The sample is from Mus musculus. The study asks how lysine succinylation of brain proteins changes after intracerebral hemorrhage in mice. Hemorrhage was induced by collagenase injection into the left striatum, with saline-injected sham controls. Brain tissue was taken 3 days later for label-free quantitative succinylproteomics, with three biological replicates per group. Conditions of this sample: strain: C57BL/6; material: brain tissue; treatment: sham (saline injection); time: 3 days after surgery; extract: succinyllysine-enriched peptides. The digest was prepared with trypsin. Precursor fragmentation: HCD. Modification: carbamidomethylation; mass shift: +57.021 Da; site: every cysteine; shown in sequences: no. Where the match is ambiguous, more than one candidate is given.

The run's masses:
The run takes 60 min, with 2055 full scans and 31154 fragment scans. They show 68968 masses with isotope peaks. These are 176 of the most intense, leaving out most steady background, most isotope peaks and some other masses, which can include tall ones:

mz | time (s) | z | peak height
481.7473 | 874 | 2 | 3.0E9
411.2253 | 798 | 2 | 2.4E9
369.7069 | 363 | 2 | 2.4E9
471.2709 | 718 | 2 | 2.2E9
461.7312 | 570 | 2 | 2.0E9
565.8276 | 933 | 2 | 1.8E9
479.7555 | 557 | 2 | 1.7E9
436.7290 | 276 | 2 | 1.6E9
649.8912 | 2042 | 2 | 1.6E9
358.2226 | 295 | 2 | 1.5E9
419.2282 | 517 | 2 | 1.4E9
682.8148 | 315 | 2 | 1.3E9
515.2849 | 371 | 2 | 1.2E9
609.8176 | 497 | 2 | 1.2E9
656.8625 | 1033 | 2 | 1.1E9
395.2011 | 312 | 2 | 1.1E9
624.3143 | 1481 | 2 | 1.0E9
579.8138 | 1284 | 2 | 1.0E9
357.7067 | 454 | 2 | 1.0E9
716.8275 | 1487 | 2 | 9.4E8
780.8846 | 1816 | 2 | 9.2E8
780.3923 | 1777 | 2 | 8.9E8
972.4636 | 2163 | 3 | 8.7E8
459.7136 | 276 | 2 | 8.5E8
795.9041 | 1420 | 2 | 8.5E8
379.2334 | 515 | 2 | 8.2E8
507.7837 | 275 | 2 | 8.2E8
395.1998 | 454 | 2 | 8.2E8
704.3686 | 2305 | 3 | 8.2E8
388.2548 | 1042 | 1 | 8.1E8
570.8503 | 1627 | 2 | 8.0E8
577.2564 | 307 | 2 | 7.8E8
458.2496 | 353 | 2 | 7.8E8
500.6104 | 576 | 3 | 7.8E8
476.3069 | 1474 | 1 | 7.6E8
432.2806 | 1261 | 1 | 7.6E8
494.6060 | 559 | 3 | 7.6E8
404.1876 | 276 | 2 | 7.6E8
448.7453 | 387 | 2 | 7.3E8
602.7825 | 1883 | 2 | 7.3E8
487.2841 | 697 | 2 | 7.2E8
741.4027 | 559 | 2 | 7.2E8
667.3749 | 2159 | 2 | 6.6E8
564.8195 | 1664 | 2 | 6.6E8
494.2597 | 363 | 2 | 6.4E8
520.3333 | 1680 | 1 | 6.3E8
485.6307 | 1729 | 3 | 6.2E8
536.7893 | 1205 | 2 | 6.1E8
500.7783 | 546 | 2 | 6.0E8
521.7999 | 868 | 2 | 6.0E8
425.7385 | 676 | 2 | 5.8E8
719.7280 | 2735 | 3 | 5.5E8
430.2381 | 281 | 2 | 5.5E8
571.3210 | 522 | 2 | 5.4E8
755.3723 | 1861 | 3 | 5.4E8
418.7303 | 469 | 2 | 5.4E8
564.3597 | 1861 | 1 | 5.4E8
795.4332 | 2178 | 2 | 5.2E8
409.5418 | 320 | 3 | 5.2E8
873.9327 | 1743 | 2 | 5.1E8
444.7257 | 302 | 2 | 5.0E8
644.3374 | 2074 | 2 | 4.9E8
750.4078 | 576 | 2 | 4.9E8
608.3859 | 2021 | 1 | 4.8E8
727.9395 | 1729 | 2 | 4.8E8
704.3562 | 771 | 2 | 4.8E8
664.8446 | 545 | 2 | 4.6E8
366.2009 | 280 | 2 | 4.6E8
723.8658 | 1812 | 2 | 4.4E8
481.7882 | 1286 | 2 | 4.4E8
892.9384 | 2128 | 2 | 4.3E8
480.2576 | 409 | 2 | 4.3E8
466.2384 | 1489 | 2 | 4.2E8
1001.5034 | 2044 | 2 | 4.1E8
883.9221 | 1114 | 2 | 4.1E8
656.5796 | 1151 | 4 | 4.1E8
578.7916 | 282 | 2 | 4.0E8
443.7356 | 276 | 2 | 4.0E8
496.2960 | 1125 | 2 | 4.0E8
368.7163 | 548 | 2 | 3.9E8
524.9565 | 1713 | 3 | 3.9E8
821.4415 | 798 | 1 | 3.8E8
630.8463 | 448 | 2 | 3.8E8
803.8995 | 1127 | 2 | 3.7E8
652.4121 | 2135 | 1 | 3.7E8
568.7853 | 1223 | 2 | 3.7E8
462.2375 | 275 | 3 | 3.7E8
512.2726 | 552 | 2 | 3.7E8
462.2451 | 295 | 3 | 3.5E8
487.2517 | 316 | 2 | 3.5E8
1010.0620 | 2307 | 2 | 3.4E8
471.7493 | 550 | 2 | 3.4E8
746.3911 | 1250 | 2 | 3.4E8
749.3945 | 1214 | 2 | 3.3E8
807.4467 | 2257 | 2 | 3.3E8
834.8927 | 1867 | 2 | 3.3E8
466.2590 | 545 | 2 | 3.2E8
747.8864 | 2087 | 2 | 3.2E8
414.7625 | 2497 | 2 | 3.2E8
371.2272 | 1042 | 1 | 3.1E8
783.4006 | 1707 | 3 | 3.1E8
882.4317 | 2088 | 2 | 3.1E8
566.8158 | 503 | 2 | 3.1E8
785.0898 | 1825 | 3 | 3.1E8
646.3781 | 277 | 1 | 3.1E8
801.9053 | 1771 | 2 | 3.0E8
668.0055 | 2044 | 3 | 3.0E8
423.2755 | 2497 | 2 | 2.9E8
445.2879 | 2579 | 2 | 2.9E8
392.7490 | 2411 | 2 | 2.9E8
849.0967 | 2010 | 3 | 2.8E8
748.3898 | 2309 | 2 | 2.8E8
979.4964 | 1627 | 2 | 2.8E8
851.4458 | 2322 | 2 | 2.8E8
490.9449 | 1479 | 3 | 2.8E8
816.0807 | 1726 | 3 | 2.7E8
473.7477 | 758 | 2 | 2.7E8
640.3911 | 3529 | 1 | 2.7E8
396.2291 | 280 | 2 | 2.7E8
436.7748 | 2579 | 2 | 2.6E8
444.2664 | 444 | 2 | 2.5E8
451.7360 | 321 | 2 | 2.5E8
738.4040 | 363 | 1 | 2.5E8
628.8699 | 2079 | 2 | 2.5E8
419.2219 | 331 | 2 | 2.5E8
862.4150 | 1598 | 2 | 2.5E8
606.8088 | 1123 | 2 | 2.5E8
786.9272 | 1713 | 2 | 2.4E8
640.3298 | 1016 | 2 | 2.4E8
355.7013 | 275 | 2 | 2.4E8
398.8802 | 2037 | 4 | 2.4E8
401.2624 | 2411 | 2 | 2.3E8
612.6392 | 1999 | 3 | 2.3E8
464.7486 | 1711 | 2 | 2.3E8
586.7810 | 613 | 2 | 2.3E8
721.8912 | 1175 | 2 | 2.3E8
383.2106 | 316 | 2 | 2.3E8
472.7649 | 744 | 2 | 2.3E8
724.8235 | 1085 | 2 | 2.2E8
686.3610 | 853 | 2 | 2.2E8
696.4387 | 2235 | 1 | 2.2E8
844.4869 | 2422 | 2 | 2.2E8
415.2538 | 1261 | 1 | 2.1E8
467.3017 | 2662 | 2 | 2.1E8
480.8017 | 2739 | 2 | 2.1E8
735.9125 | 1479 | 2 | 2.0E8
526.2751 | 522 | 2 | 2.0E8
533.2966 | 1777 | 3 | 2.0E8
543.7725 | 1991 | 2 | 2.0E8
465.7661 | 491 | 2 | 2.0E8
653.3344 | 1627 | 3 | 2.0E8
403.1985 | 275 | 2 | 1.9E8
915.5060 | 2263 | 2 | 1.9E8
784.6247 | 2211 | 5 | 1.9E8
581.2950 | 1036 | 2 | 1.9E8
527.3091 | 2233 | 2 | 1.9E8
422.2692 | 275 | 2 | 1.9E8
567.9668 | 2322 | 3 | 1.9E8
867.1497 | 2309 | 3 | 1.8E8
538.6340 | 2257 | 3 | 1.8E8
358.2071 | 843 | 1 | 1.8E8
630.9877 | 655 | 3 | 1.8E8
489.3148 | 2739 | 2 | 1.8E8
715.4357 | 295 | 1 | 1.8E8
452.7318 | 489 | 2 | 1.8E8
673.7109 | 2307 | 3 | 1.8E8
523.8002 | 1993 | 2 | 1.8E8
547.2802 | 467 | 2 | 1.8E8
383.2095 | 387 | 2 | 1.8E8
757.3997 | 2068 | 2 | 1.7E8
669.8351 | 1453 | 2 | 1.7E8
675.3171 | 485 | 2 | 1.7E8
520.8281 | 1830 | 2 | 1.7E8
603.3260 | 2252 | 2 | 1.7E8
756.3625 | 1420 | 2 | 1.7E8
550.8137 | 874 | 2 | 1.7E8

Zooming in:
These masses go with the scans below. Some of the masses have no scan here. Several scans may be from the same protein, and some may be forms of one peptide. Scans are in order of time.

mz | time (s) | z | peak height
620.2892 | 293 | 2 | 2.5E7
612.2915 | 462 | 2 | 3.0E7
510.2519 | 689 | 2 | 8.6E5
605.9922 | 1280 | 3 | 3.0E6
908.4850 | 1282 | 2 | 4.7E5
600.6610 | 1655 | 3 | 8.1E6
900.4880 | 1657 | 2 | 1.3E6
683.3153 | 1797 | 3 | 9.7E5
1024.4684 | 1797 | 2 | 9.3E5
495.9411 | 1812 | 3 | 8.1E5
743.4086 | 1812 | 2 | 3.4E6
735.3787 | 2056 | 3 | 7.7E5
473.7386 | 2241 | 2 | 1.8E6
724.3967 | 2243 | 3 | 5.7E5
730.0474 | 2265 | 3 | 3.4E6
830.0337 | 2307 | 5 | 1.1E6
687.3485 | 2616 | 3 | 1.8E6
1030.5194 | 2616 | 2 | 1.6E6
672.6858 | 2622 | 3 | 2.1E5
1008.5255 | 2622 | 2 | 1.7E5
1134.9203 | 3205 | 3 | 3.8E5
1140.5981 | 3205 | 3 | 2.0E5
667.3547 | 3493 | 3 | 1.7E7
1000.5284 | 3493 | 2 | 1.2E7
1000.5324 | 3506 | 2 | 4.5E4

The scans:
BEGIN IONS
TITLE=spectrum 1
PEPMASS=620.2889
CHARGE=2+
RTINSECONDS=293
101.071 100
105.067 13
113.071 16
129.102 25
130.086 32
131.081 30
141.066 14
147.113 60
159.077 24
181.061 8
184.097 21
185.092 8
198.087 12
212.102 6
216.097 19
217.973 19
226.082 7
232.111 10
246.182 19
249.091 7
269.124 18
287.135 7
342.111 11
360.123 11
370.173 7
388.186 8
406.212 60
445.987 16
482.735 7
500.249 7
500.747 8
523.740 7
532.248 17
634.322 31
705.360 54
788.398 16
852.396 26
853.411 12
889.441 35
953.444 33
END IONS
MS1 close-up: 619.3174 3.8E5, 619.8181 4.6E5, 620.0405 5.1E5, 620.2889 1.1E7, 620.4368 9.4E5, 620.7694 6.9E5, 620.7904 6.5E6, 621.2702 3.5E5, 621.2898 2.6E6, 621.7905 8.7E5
Sequence: ASQTM(+15.99)AK(+100.02)CVK (prob. 99%)
Protein: NADH-ubiquinone oxidoreductase 75 kDa subunit, mitochondrial (Ndufs1, Q91VD9)
Fragment ions:
  147.113 y1+
  246.182 y2+
  406.212 y3+
  634.322 y4+
  705.360 y5+
  852.396 y6+
  953.444 y7+
  159.077 b2+
  287.135 b3+
  388.186 b4+
  129.102 y1-H2O+
  130.086 y1-NH3+
  788.398 y6-CH4SO+
  889.441 y7-CH4SO+
  532.248 y8-H2O++
  141.066 b2-H2O+
  269.124 b3-H2O+
  370.173 b4-H2O+
  131.081 a2+
  198.087 int. SQ-H2O
  216.097 int. SQ
  249.091 int. TM(+15.99)
  101.071 imm(Q)

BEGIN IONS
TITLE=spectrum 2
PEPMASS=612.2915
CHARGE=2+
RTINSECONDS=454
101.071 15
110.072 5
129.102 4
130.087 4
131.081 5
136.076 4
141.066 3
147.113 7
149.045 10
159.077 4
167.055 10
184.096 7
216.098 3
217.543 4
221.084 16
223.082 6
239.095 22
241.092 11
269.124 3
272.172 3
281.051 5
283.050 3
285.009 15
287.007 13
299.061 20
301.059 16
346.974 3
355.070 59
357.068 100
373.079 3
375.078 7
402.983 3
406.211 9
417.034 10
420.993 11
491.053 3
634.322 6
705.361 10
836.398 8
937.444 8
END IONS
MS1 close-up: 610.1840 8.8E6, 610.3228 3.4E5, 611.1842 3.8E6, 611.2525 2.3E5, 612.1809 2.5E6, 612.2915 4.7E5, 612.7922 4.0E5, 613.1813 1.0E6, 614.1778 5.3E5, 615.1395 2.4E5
Relative to scan 1, the neutral mass is about 15.99 Da lighter. The peaks in common include scan 1's b2+, y1+, y3+, y4+ and y5+. Moved by the same mass: that scan's y6+ to 836.398, y7+ to 937.444.
Sequence: ASQTMAK(+100.02)CVK (prob. 90%)
Protein: NADH-ubiquinone oxidoreductase 75 kDa subunit, mitochondrial (Ndufs1, Q91VD9)
Fragment ions:
  147.113 y1+
  406.211 y3+
  634.322 y4+
  705.361 y5+
  836.398 y6+
  937.444 y7+
  159.077 b2+
  129.102 y1-H2O+
  130.087 y1-NH3+
  141.066 b2-H2O+
  269.124 b3-H2O+
  131.081 a2+
  101.071 imm(Q)

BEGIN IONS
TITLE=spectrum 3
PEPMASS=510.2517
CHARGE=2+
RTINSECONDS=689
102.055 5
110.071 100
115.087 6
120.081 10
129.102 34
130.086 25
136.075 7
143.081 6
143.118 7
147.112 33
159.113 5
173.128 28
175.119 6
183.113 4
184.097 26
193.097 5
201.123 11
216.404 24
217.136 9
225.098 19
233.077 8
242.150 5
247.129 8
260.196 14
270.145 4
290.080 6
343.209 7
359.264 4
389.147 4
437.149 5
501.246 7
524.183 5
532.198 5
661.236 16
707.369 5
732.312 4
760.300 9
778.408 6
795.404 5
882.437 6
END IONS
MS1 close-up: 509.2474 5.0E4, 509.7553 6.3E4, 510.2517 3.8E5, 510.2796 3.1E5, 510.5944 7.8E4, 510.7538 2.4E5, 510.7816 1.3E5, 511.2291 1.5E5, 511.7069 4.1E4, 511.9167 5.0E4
Sequence: HSFCEVLK (prob. 99%)
Protein: NADH-ubiquinone oxidoreductase 75 kDa subunit, mitochondrial (Ndufs1, Q91VD9)
Fragment ions:
  147.112 y1+
  260.196 y2+
  359.264 y3+
  795.404 y6+
  882.437 y7+
  225.098 b2+
  532.198 b4+
  661.236 b5+
  760.300 b6+
  129.102 y1-H2O+
  130.086 y1-NH3+
  732.312 a6+
  501.246 p-H2O++
  290.080 int. CE
  389.147 int. CEV
  437.149 int. FCE
  524.183 int. SFCE
  102.055 imm(E)
  110.071 imm(H)
  120.081 imm(F)

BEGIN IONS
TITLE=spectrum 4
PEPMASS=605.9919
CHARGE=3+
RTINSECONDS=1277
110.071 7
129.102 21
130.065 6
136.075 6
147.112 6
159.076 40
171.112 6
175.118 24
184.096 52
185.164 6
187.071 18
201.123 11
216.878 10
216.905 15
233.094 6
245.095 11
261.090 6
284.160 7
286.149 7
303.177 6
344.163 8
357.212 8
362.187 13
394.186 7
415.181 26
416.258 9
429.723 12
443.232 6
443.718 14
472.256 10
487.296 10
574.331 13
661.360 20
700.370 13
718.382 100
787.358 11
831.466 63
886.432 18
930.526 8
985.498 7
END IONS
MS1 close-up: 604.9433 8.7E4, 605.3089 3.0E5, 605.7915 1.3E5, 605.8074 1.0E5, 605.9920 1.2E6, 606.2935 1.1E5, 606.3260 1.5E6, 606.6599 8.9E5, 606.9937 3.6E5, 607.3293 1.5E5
Sequence: DAK(+100.02)KPM(+15.99)VVLGSSALQR (prob. 90%); alternatively DAKK(+100.02)PM(+15.99)VVLGSSALQR (prob. 5%)
Protein: NADH-ubiquinone oxidoreductase 75 kDa subunit, mitochondrial (Ndufs1, Q91VD9)
Fragment ions for the first candidate:
  175.118 y1+
  303.177 y2+
  416.258 y3+
  487.296 y4+
  574.331 y5+
  661.360 y6+
  718.382 y7+
  831.466 y8+
  930.526 y9+
  187.071 b2+
  415.181 b3+
  787.358 b6+
  394.186 b6++
  886.432 b7+
  443.718 b7++
  985.498 b8+
  286.149 y2-NH3+
  700.370 y7-H2O+
  159.076 a2+
  171.112 int. LG
  245.095 int. PM(+15.99)
  344.163 int. PM(+15.99)V
  357.212 int. K(+100.02)K
  443.232 int. PM(+15.99)VV
  472.256 int. KPM(+15.99)V

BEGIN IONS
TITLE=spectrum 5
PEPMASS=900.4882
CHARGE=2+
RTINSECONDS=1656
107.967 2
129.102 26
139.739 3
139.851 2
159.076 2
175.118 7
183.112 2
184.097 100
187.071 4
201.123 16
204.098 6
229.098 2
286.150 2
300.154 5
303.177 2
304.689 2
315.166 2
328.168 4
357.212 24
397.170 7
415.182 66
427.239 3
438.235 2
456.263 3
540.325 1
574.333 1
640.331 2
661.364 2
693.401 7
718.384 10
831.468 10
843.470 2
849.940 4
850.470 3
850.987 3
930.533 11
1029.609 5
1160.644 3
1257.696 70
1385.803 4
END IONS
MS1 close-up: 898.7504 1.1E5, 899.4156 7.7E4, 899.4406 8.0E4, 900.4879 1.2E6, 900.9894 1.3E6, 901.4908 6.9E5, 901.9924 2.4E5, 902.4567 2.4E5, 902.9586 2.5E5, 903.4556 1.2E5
Relative to scan 4, this peptide measures about 15.99 Da lighter. Shared peaks include scan 4's b3+, y1+, y2+, y5+, y6+, y7+, y8+ and y9+.
Sequence: DAK(+100.02)KPMVVLGSSALQR (prob. 99%)
Protein: NADH-ubiquinone oxidoreductase 75 kDa subunit, mitochondrial (Ndufs1, Q91VD9)
Fragment ions:
  175.118 y1+
  303.177 y2+
  574.333 y5+
  661.364 y6+
  718.384 y7+
  831.468 y8+
  930.533 y9+
  1029.609 y10+
  1160.644 y11+
  1257.696 y12+
  1385.803 y13+
  693.401 y13++
  187.071 b2+
  415.182 b3+
  640.331 b5+
  286.150 y2-NH3+
  397.170 b3-H2O+
  159.076 a2+
  229.098 int. PM
  300.154 int. AK(+100.02)
  328.168 int. PMV
  357.212 int. K(+100.02)K
  427.239 int. PMVV
  456.263 int. KPMV
  540.325 int. PMVVL

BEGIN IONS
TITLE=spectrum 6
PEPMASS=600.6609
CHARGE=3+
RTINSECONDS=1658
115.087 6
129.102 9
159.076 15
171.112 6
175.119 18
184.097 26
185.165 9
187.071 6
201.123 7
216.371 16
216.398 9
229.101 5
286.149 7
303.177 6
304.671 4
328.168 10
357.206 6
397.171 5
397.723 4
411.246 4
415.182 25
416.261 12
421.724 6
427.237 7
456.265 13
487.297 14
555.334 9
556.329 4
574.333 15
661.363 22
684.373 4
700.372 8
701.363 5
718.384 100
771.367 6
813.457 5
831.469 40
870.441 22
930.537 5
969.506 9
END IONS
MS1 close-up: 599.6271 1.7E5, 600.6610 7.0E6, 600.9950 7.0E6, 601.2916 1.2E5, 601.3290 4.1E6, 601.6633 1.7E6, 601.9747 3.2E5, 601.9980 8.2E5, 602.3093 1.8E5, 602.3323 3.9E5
The same neutral mass as scan 5, in a different charge state and at about the same time. Shared peaks include that scan's b3+, y1+, y2+, y5+, y6+, y7+, y8+ and y9+.
Sequence: DAK(+100.02)KPMVVLGSSALQR (prob. 95%)
Protein: NADH-ubiquinone oxidoreductase 75 kDa subunit, mitochondrial (Ndufs1, Q91VD9)
Fragment ions:
  175.119 y1+
  303.177 y2+
  416.261 y3+
  487.297 y4+
  574.333 y5+
  661.363 y6+
  718.384 y7+
  831.469 y8+
  930.537 y9+
  187.071 b2+
  415.182 b3+
  771.367 b6+
  870.441 b7+
  969.506 b8+
  286.149 y2-NH3+
  700.372 y7-H2O+
  701.363 y7-NH3+
  813.457 y8-H2O+
  397.171 b3-H2O+
  159.076 a2+
  171.112 int. LG
  229.101 int. PM
  328.168 int. PMV
  427.237 int. PMVV
  456.265 int. KPMV

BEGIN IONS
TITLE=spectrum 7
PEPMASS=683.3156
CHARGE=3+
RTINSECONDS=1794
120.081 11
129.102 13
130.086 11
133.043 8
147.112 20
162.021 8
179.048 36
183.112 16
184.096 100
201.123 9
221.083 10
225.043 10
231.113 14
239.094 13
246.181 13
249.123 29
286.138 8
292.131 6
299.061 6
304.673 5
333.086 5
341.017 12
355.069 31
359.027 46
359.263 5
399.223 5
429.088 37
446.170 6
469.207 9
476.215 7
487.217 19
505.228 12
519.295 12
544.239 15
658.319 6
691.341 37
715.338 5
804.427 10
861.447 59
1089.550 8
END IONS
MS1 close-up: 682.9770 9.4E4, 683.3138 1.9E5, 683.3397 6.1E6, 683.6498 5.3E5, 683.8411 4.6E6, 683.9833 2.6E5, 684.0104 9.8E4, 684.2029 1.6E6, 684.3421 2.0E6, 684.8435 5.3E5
Sequence: CVK(+100.02)AVTEGAQAVEEPSIC (prob. 60%)
Protein: NADH-ubiquinone oxidoreductase 75 kDa subunit, mitochondrial (Ndufs1, Q91VD9), if the peptide is right
Fragment ions:
  179.048 y1+
  292.131 y2+
  476.215 y4+
  658.319 b5+
  133.043 a1+

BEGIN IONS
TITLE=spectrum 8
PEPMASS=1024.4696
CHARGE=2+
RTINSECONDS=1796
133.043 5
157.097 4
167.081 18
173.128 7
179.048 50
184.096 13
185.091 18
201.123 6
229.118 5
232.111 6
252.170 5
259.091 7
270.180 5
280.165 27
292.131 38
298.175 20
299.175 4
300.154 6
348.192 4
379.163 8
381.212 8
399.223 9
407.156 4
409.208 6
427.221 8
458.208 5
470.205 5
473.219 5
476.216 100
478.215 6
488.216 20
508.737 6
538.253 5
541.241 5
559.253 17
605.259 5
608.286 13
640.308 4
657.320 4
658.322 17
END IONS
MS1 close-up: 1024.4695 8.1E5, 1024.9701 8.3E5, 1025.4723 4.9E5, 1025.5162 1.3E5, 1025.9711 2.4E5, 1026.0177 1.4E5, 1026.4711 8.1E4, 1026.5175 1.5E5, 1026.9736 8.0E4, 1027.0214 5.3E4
Sequence: CVK(+100.02)AVTEGAQAVEEPSIC (prob. 99%)
Protein: NADH-ubiquinone oxidoreductase 75 kDa subunit, mitochondrial (Ndufs1, Q91VD9)
Fragment ions:
  179.048 y1+
  292.131 y2+
  379.163 y3+
  476.216 y4+
  605.259 y5+
  488.216 b3+
  559.253 b4+
  658.322 b5+
  508.737 b9++
  608.286 b11++
  458.208 y4-H2O+
  470.205 b3-H2O+
  541.241 b4-H2O+
  640.308 b5-H2O+
  133.043 a1+
  232.111 a2+
  157.097 int. PS-CO
  167.081 int. PS-H2O
  173.128 int. VT-CO
  185.091 int. PS
  201.123 int. VT
  229.118 int. VE
  259.091 int. EE
  280.165 int. PSI-H2O
  298.175 int. PSI
  300.154 int. K(+100.02)A
  399.223 int. VK(+100.02)A

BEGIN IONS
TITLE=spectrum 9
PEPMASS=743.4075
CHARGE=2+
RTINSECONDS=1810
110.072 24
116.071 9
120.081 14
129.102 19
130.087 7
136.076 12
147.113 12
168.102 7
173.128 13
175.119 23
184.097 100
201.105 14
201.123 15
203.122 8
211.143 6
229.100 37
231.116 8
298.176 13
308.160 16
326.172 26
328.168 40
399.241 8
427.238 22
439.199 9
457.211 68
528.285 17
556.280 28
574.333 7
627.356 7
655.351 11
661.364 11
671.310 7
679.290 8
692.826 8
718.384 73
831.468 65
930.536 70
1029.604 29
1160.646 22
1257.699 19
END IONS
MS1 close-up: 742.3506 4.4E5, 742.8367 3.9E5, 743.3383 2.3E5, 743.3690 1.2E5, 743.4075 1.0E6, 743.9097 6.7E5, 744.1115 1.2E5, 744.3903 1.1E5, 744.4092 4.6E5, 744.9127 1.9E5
Relative to scan 6, the neutral mass is about 314.16 Da lighter. Recurring here: that scan's y1+, y5+, y6+, y7+, y8+ and y9+. Shifted by that mass: that scan's b6+ to 457.211 (b3+ here), b7+ to 556.280 (b4+ here), b8+ to 655.351 (b5+ here).
Sequence: K(+100.02)PMVVLGSSALQR (prob. 99%)
Protein: NADH-ubiquinone oxidoreductase 75 kDa subunit, mitochondrial (Ndufs1, Q91VD9)
Fragment ions:
  175.119 y1+
  574.333 y5+
  661.364 y6+
  718.384 y7+
  831.468 y8+
  930.536 y9+
  1029.604 y10+
  1160.646 y11+
  1257.699 y12+
  326.172 b2+
  457.211 b3+
  556.280 b4+
  655.351 b5+
  308.160 b2-H2O+
  439.199 b3-H2O+
  201.123 a1+
  298.176 a2+
  528.285 a4+
  627.356 a5+
  201.105 int. PM-CO
  203.122 int. MV-CO
  229.100 int. PM
  231.116 int. MV
  328.168 int. PMV
  427.238 int. PMVV

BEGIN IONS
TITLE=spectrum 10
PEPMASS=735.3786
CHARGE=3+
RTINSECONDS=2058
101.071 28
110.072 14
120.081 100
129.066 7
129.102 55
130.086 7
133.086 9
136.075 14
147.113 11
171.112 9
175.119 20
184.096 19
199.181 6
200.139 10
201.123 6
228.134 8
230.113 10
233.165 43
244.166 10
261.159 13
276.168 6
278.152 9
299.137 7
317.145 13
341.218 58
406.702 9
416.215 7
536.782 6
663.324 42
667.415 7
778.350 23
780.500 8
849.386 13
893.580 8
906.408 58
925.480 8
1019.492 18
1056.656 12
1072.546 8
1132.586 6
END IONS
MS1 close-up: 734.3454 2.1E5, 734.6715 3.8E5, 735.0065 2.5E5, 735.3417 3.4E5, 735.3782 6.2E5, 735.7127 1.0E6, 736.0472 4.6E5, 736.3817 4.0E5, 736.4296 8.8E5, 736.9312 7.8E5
Sequence: KNPPK(+100.02)M(+15.99)LFLLGADGGCITR (prob. 90%); alternatively K(+100.02)NPPKM(+15.99)LFLLGADGGCITR (prob. 5%)
Protein: NADH-ubiquinone oxidoreductase 75 kDa subunit, mitochondrial (Ndufs1, Q91VD9)
Fragment ions for the first candidate:
  175.119 y1+
  276.168 y2+
  663.324 y6+
  778.350 y7+
  849.386 y8+
  906.408 y9+
  1019.492 y10+
  1132.586 y11+
  406.702 b6++
  925.480 b7+
  1072.546 b8+
  536.782 b8++
  101.071 int. GA-CO
  129.066 int. GA
  171.112 int. LG
  233.165 int. LF-CO
  261.159 int. LF
  120.081 imm(F)

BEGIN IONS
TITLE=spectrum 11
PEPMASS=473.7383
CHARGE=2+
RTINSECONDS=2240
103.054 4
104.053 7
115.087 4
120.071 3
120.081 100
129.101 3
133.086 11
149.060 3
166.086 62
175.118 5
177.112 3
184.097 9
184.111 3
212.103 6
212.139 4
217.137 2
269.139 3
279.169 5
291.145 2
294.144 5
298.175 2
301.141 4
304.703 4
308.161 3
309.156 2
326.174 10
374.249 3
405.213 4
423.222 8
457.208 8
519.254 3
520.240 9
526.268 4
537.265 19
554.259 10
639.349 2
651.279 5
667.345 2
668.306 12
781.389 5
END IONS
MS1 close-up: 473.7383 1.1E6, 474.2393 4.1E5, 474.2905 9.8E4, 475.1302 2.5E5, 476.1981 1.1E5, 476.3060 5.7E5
Sequence: NPPK(+100.02)MLF (prob. 90%)
Protein: NADH-ubiquinone oxidoreductase 75 kDa subunit, mitochondrial (Ndufs1, Q91VD9)
Fragment ions:
  166.086 y1+
  279.169 y2+
  212.103 b2+
  309.156 b3+
  537.265 b4+
  269.139 b4++
  668.306 b5+
  781.389 b6+
  291.145 b3-H2O+
  519.254 b4-H2O+
  520.240 b4-NH3+
  651.279 b5-NH3+
  423.222 int. PPK(+100.02)
  457.208 int. PK(+100.02)M
  554.259 int. PPK(+100.02)M
  667.345 int. PPK(+100.02)ML
  104.053 imm(M)
  120.081 imm(F)

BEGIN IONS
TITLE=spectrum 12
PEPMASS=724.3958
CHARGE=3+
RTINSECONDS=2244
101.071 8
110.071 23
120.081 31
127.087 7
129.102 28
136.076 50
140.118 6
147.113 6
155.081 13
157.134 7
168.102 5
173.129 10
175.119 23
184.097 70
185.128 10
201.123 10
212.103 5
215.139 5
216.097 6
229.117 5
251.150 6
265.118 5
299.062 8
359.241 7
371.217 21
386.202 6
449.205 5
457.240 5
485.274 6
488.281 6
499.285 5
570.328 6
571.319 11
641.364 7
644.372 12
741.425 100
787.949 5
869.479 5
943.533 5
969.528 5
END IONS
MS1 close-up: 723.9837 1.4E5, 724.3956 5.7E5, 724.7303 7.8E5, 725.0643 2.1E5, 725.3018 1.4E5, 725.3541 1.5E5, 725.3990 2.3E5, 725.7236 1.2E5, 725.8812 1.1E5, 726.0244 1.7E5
Sequence: IASQVAALDLGYK(+100.02)PGVEAIR (prob. 99%)
Protein: NADH-ubiquinone oxidoreductase 75 kDa subunit, mitochondrial (Ndufs1, Q91VD9)
Fragment ions:
  175.119 y1+
  359.241 y3+
  488.281 y4+
  644.372 y6+
  741.425 y7+
  371.217 y7++
  969.528 y8+
  485.274 y8++
  185.128 b2+
  499.285 b5+
  570.328 b6+
  641.364 b7+
  869.479 b9+
  157.134 a2+
  127.087 int. PG-CO
  155.081 int. PG
  201.123 int. LD-CO
  216.097 int. SQ
  229.117 int. LD
  386.202 int. ASQV
  449.205 int. GYK(+100.02)
  101.071 imm(Q)
  136.076 imm(Y)

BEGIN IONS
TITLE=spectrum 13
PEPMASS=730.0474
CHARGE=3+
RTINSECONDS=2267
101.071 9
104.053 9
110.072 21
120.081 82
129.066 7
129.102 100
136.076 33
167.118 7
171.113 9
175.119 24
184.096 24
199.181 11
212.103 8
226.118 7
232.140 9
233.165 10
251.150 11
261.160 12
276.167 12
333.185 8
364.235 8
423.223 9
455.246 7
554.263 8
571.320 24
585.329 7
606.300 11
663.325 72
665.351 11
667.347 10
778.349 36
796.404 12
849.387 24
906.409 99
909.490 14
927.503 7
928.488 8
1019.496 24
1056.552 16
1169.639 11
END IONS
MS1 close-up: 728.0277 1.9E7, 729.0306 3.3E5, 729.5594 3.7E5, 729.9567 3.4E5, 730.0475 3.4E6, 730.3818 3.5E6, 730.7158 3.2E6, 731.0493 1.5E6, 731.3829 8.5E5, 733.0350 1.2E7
Against scan 10, the neutral mass is about 15.99 Da lighter. Recurring here: that scan's y1+, y2+, y6+, y7+, y8+, y9+ and y10+. Shifted by that mass: scan 10's b7+ to 909.490, b8+ to 1056.552.
Sequence: KNPPK(+100.02)MLFLLGADGGCITR (prob. 99%)
Protein: NADH-ubiquinone oxidoreductase 75 kDa subunit, mitochondrial (Ndufs1, Q91VD9)
Fragment ions:
  175.119 y1+
  276.167 y2+
  606.300 y5+
  663.325 y6+
  778.349 y7+
  849.387 y8+
  906.409 y9+
  1019.496 y10+
  665.351 b5+
  333.185 b5++
  796.404 b6+
  909.490 b7+
  455.246 b7++
  1056.552 b8+
  1169.639 b9+
  585.329 b9++
  226.118 b2-NH3+
  101.071 int. GA-CO
  129.066 int. GA
  171.113 int. LG
  212.103 int. NP
  233.165 int. LF-CO
  261.160 int. LF
  423.223 int. PPK(+100.02)
  554.263 int. PPK(+100.02)M
  667.347 int. PPK(+100.02)ML
  104.053 imm(M)
  120.081 imm(F)

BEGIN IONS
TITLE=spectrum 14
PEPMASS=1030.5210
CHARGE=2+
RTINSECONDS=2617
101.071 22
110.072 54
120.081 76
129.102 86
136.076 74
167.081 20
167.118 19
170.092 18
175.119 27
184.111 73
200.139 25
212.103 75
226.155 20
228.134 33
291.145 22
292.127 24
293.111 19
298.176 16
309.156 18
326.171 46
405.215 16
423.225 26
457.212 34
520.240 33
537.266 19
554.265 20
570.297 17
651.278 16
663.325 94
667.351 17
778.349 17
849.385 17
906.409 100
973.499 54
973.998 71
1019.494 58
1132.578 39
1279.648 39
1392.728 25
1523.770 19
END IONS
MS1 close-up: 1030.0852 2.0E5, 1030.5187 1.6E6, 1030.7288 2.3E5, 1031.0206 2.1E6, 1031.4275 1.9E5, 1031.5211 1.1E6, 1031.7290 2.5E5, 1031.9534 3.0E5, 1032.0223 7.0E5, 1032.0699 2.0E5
Relative to scan 13, this peptide measures about 128.09 Da lighter. Shared peaks include that scan's y1+, y6+, y7+, y8+, y9+ and y10+. Shifted by that mass: scan 13's b5+ to 537.266 (b4+ here).
Sequence: NPPK(+100.02)MLFLLGADGGCITR (prob. 99%)
Protein: NADH-ubiquinone oxidoreductase 75 kDa subunit, mitochondrial (Ndufs1, Q91VD9)
Fragment ions:
  175.119 y1+
  663.325 y6+
  778.349 y7+
  849.385 y8+
  906.409 y9+
  1019.494 y10+
  1132.578 y11+
  1279.648 y12+
  1392.728 y13+
  1523.770 y14+
  973.499 y17++
  212.103 b2+
  309.156 b3+
  537.266 b4+
  291.145 b3-H2O+
  292.127 b3-NH3+
  520.240 b4-NH3+
  651.278 b5-NH3+
  184.111 a2+
  298.176 int. PK(+100.02)-CO
  326.171 int. PK(+100.02)
  423.225 int. PPK(+100.02)
  457.212 int. PK(+100.02)M
  554.265 int. PPK(+100.02)M
  570.297 int. PK(+100.02)ML
  667.351 int. PPK(+100.02)ML
  120.081 imm(F)
  973.998 y17++ isotope

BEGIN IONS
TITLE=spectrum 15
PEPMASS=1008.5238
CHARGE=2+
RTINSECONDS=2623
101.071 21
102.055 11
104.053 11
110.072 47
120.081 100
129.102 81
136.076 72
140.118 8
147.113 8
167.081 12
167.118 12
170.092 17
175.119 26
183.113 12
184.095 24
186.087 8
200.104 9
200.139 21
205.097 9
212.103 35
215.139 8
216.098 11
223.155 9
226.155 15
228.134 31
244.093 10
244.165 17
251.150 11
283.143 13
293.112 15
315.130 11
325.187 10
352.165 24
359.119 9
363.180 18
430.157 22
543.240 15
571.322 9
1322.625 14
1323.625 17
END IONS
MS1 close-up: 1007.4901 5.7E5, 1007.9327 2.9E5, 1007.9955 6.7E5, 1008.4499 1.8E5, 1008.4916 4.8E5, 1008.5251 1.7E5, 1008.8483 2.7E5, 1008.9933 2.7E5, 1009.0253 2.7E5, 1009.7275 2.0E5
Sequence: DDGAAILVAVSNM(+15.99)VQK(+100.02)IR (prob. 60%)
Protein: NADH-ubiquinone oxidoreductase 75 kDa subunit, mitochondrial (Ndufs1, Q91VD9), if the peptide is right
Fragment ions:
  175.119 y1+
  359.119 b4+
  430.157 b5+
  543.240 b6+
  101.071 imm(Q)
  104.053 imm(M)

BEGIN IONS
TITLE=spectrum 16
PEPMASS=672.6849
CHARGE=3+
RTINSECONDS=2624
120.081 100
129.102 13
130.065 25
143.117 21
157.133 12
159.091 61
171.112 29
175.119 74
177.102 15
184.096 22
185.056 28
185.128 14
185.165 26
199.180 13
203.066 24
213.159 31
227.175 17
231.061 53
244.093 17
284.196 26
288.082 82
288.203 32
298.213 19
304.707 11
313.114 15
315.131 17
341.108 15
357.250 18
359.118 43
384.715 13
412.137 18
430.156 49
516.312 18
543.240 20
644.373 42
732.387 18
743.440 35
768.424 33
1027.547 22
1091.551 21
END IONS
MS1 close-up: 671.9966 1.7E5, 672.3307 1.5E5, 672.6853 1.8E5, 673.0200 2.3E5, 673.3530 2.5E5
Sequence: DDGAAILVAVSNM(+15.99)VQK(+100.02)IR (prob. 99%)
Protein: NADH-ubiquinone oxidoreductase 75 kDa subunit, mitochondrial (Ndufs1, Q91VD9)
Fragment ions:
  175.119 y1+
  288.203 y2+
  516.312 y3+
  644.373 y4+
  743.440 y5+
  1091.551 y8+
  231.061 b2+
  288.082 b3+
  359.118 b4+
  430.156 b5+
  543.240 b6+
  1027.547 y8-CH4SO+
  341.108 b4-H2O+
  203.066 a2+
  143.117 int. VA-CO
  157.133 int. AI-CO
  171.112 int. VA
  185.128 int. AI
  185.165 int. LV-CO
  199.180 int. IL-CO
  213.159 int. LV
  227.175 int. IL
  244.093 int. DGA
  284.196 int. LVA
  298.213 int. AIL
  315.131 int. DGAA

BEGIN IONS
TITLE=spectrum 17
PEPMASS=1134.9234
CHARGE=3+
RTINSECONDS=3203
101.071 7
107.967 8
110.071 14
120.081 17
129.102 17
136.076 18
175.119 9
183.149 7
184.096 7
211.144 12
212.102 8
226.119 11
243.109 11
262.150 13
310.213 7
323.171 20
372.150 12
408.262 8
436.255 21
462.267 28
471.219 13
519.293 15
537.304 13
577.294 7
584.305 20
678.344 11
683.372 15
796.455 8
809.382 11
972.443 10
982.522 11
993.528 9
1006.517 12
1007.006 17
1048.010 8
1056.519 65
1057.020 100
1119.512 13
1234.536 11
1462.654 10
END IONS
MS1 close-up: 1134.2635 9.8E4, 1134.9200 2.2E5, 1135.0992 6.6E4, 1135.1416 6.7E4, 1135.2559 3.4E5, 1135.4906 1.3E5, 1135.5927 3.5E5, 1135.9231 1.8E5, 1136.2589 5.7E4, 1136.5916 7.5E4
Sequence: LVNQEVLADPLVPPQLTIK(+100.02)DFYMTDSISR (prob. 99%)
Protein: NADH-ubiquinone oxidoreductase 75 kDa subunit, mitochondrial (Ndufs1, Q91VD9)
Fragment ions:
  175.119 y1+
  262.150 y2+
  462.267 y4+
  577.294 y5+
  678.344 y6+
  809.382 y7+
  972.443 y8+
  1119.512 y9+
  1234.536 y10+
  1462.654 y11+
  1056.519 y17++
  584.305 b5+
  683.372 b6+
  796.455 b7+
  982.522 b9+
  1048.010 y17-NH3++
  183.149 int. PL-CO
  211.144 int. PL
  226.119 int. PQ
  243.109 int. NQ
  310.213 int. PLV
  323.171 int. PPQ
  372.150 int. NQE
  436.255 int. PPQL
  471.219 int. VNQE
  537.304 int. PPQLT
  101.071 imm(Q)
  120.081 imm(F)
  136.076 imm(Y)
  1057.020 y17++ isotope

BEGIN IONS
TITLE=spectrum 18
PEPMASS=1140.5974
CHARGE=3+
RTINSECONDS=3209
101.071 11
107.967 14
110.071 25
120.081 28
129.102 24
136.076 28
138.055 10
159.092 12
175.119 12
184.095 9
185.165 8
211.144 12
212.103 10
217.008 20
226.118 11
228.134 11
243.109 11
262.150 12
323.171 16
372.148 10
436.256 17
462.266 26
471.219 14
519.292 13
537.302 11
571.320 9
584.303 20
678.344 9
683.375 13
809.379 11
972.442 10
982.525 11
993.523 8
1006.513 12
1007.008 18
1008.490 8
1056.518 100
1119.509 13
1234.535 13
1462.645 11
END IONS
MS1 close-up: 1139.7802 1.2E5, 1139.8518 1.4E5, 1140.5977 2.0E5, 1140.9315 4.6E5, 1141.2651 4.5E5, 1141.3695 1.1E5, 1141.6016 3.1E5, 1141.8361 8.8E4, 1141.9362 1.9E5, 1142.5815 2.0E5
Sequence: LVNQEVLADP(+15.99)LVPPQLTIK(+100.02)DFYMTDSISR picked at isotope +1 (prob. 40%)
Protein: NADH-ubiquinone oxidoreductase 75 kDa subunit, mitochondrial (Ndufs1, Q91VD9), if the peptide is right
Fragment ions:
  175.119 y1+
  262.150 y2+
  462.266 y4+
  678.344 y6+
  809.379 y7+
  972.442 y8+
  1119.509 y9+
  1234.535 y10+
  1462.645 y11+
  1056.518 y17++
  584.303 b5+
  683.375 b6+
  982.525 b9+
  185.165 a2+
  226.118 int. PQ
  243.109 int. NQ
  323.171 int. PPQ
  372.148 int. NQE
  436.256 int. PPQL
  471.219 int. VNQE
  537.302 int. PPQLT
  101.071 imm(Q)
  120.081 imm(F)
  136.076 imm(Y)

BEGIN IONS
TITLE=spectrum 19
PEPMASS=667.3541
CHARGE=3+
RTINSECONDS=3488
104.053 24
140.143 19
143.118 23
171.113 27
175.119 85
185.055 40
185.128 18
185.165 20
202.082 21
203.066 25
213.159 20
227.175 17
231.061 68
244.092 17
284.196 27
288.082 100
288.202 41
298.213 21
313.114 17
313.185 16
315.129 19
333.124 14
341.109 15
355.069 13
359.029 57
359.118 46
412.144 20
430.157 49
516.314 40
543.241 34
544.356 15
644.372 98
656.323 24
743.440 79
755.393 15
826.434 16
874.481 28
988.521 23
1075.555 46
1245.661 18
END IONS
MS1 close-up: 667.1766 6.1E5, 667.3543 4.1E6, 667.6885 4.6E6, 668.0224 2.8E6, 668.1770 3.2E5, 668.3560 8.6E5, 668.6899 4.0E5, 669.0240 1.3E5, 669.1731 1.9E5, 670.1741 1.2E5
Compared with scan 16, this peptide measures about 15.99 Da lighter. Recurring here: scan 16's b4+, b5+, b6+, y1+, y2+, y3+, y4+ and y5+. Moved by the same mass: that scan's y8+ to 1075.555.
Sequence: DDGAAILVAVSNMVQK(+100.02)IR (prob. 99%)
Protein: NADH-ubiquinone oxidoreductase 75 kDa subunit, mitochondrial (Ndufs1, Q91VD9)
Fragment ions:
  175.119 y1+
  288.202 y2+
  516.314 y3+
  644.372 y4+
  743.440 y5+
  874.481 y6+
  988.521 y7+
  1075.555 y8+
  1245.661 y10+
  231.061 b2+
  288.082 b3+
  359.118 b4+
  430.157 b5+
  543.241 b6+
  656.323 b7+
  755.393 b8+
  826.434 b9+
  341.109 b4-H2O+
  412.144 b5-H2O+
  203.066 a2+
  143.118 int. VA-CO
  171.113 int. VA
  185.128 int. AI
  185.165 int. LV-CO
  202.082 int. SN
  213.159 int. LV
  227.175 int. IL
  244.092 int. DGA
  284.196 int. LVA
  298.213 int. AIL
  313.185 int. GAAI
  315.129 int. DGAA
  333.124 int. SNM
  104.053 imm(M)

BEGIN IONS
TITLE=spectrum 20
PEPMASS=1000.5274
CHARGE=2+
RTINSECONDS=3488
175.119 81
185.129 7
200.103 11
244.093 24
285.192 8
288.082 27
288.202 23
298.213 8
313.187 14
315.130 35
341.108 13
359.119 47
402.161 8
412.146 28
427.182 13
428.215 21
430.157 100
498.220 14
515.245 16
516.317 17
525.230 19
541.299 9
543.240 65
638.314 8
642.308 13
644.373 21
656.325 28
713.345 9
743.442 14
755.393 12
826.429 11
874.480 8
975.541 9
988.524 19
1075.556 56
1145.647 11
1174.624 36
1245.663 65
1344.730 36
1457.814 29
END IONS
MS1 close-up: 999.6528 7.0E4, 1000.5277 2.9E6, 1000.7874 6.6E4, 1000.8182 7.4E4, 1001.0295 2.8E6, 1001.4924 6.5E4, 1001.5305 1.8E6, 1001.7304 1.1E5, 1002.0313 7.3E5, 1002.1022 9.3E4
The same neutral mass as scan 19, at another charge and at about the same time. Recurring here: that scan's y2+, y3+, y4+, y5+, y6+, y7+, y8+ and y10+.
Sequence: DDGAAILVAVSNMVQK(+100.02)IR (prob. 99%)
Protein: NADH-ubiquinone oxidoreductase 75 kDa subunit, mitochondrial (Ndufs1, Q91VD9)
Fragment ions:
  175.119 y1+
  288.202 y2+
  516.317 y3+
  644.373 y4+
  743.442 y5+
  874.480 y6+
  988.524 y7+
  1075.556 y8+
  1174.624 y9+
  1245.663 y10+
  1344.730 y11+
  1457.814 y12+
  288.082 b3+
  359.119 b4+
  430.157 b5+
  543.240 b6+
  656.325 b7+
  755.393 b8+
  826.429 b9+
  341.108 b4-H2O+
  412.146 b5-H2O+
  525.230 b6-H2O+
  638.314 b7-H2O+
  402.161 a5+
  515.245 a6+
  185.129 int. AI
  200.103 int. GAA
  244.093 int. DGA
  298.213 int. AIL
  313.187 int. GAAI
  315.130 int. DGAA

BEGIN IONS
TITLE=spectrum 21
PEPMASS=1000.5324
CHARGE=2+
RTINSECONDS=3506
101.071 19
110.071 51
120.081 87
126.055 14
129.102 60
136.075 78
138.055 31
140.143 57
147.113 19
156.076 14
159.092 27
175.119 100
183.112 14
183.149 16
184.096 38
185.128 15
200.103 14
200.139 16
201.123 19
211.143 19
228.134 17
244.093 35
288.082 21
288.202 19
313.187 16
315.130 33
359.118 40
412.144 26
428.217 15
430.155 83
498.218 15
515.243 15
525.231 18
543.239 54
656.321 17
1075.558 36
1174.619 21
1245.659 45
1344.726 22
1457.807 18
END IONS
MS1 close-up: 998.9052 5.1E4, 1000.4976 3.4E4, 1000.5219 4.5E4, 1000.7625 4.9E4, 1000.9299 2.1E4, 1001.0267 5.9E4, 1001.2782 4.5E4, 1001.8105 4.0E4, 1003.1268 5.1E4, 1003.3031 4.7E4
The same neutral mass as scan 19, in a different charge state and at about the same time. The peaks in common include that scan's b4+, b5+, b6+, b7+, y1+, y2+, y8+ and y10+.
Sequence: DDGAAILVAVSNMVQK(+100.02)IR (prob. 99%)
Protein: NADH-ubiquinone oxidoreductase 75 kDa subunit, mitochondrial (Ndufs1, Q91VD9)
Fragment ions:
  175.119 y1+
  288.202 y2+
  1075.558 y8+
  1174.619 y9+
  1245.659 y10+
  1344.726 y11+
  1457.807 y12+
  288.082 b3+
  359.118 b4+
  430.155 b5+
  543.239 b6+
  656.321 b7+
  412.144 b5-H2O+
  525.231 b6-H2O+
  515.243 a6+
  185.128 int. AI
  200.103 int. GAA
  200.139 int. VQ-CO
  228.134 int. VQ
  244.093 int. DGA
  313.187 int. GAAI
  315.130 int. DGAA
  101.071 imm(Q)

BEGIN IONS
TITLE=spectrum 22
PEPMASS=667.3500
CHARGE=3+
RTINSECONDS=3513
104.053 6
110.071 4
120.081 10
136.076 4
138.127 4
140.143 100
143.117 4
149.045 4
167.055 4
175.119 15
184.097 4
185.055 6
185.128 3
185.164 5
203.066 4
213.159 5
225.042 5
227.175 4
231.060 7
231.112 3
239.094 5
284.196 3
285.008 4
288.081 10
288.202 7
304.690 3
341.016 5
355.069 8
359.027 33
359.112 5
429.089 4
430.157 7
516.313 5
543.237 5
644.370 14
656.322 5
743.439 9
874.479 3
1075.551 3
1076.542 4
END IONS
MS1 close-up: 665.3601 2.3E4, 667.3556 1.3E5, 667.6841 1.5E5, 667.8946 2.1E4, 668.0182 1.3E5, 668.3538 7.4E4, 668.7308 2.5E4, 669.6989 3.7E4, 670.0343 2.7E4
The same neutral mass as scan 20, at another charge and at about the same time. The peaks in common include scan 20's b7+, y1+, y2+, y3+, y4+, y5+, y6+ and y8+.
Sequence: DDGAAILVAVSNMVQK(+100.02)IR (prob. 90%)
Protein: NADH-ubiquinone oxidoreductase 75 kDa subunit, mitochondrial (Ndufs1, Q91VD9)
Fragment ions:
  175.119 y1+
  288.202 y2+
  516.313 y3+
  644.370 y4+
  743.439 y5+
  874.479 y6+
  1075.551 y8+
  231.060 b2+
  288.081 b3+
  430.157 b5+
  543.237 b6+
  656.322 b7+
  203.066 a2+
  284.196 int. LVA
  104.053 imm(M)

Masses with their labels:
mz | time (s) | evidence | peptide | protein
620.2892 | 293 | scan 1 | ASQTM(+15.99)AK(+100.02)CVK | Ndufs1
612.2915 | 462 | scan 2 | ASQTMAK(+100.02)CVK | Ndufs1
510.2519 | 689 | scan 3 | HSFCEVLK | Ndufs1
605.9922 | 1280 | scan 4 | DAK(+100.02)KPM(+15.99)VVLGSSALQR (site uncertain) | Ndufs1
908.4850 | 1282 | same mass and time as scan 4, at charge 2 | DAK(+100.02)KPM(+15.99)VVLGSSALQR (site uncertain) | Ndufs1
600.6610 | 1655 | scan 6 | DAK(+100.02)KPMVVLGSSALQR | Ndufs1
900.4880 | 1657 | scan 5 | DAK(+100.02)KPMVVLGSSALQR | Ndufs1
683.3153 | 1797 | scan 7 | CVK(+100.02)AVTEGAQAVEEPSIC (uncertain) | Ndufs1, if the peptide is right
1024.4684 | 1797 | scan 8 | CVK(+100.02)AVTEGAQAVEEPSIC | Ndufs1
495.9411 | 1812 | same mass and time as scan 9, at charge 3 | K(+100.02)PMVVLGSSALQR | Ndufs1
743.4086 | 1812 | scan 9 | K(+100.02)PMVVLGSSALQR | Ndufs1
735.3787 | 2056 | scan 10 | KNPPK(+100.02)M(+15.99)LFLLGADGGCITR (site uncertain) | Ndufs1
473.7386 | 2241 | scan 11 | NPPK(+100.02)MLF | Ndufs1
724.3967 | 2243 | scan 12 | IASQVAALDLGYK(+100.02)PGVEAIR | Ndufs1
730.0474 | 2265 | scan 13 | KNPPK(+100.02)MLFLLGADGGCITR | Ndufs1
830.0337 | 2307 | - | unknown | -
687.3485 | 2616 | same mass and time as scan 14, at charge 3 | NPPK(+100.02)MLFLLGADGGCITR | Ndufs1
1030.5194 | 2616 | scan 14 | NPPK(+100.02)MLFLLGADGGCITR | Ndufs1
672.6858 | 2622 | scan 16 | DDGAAILVAVSNM(+15.99)VQK(+100.02)IR | Ndufs1
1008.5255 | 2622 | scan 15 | DDGAAILVAVSNM(+15.99)VQK(+100.02)IR (uncertain) | Ndufs1, if the peptide is right
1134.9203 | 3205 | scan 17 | LVNQEVLADPLVPPQLTIK(+100.02)DFYMTDSISR | Ndufs1
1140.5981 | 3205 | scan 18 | LVNQEVLADP(+15.99)LVPPQLTIK(+100.02)DFYMTDSISR picked at isotope +1 (only a guess) | Ndufs1, if the peptide is right
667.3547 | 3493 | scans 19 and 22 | DDGAAILVAVSNMVQK(+100.02)IR | Ndufs1
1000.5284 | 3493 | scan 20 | DDGAAILVAVSNMVQK(+100.02)IR | Ndufs1
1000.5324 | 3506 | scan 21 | DDGAAILVAVSNMVQK(+100.02)IR | Ndufs1

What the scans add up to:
- Scans 1, 2, 3, 4, 5, 6, 8, 9, 10, 11, 12, 13, 14, 16, 17, 19, 20, 21 and 22: 11 peptides of NADH-ubiquinone oxidoreductase 75 kDa subunit, mitochondrial (Ndufs1, Q91VD9). These scans cover residues 460-501, 519-557 and 674-727 of its 727 residues. Scans 7, 15 and 18 may belong here too.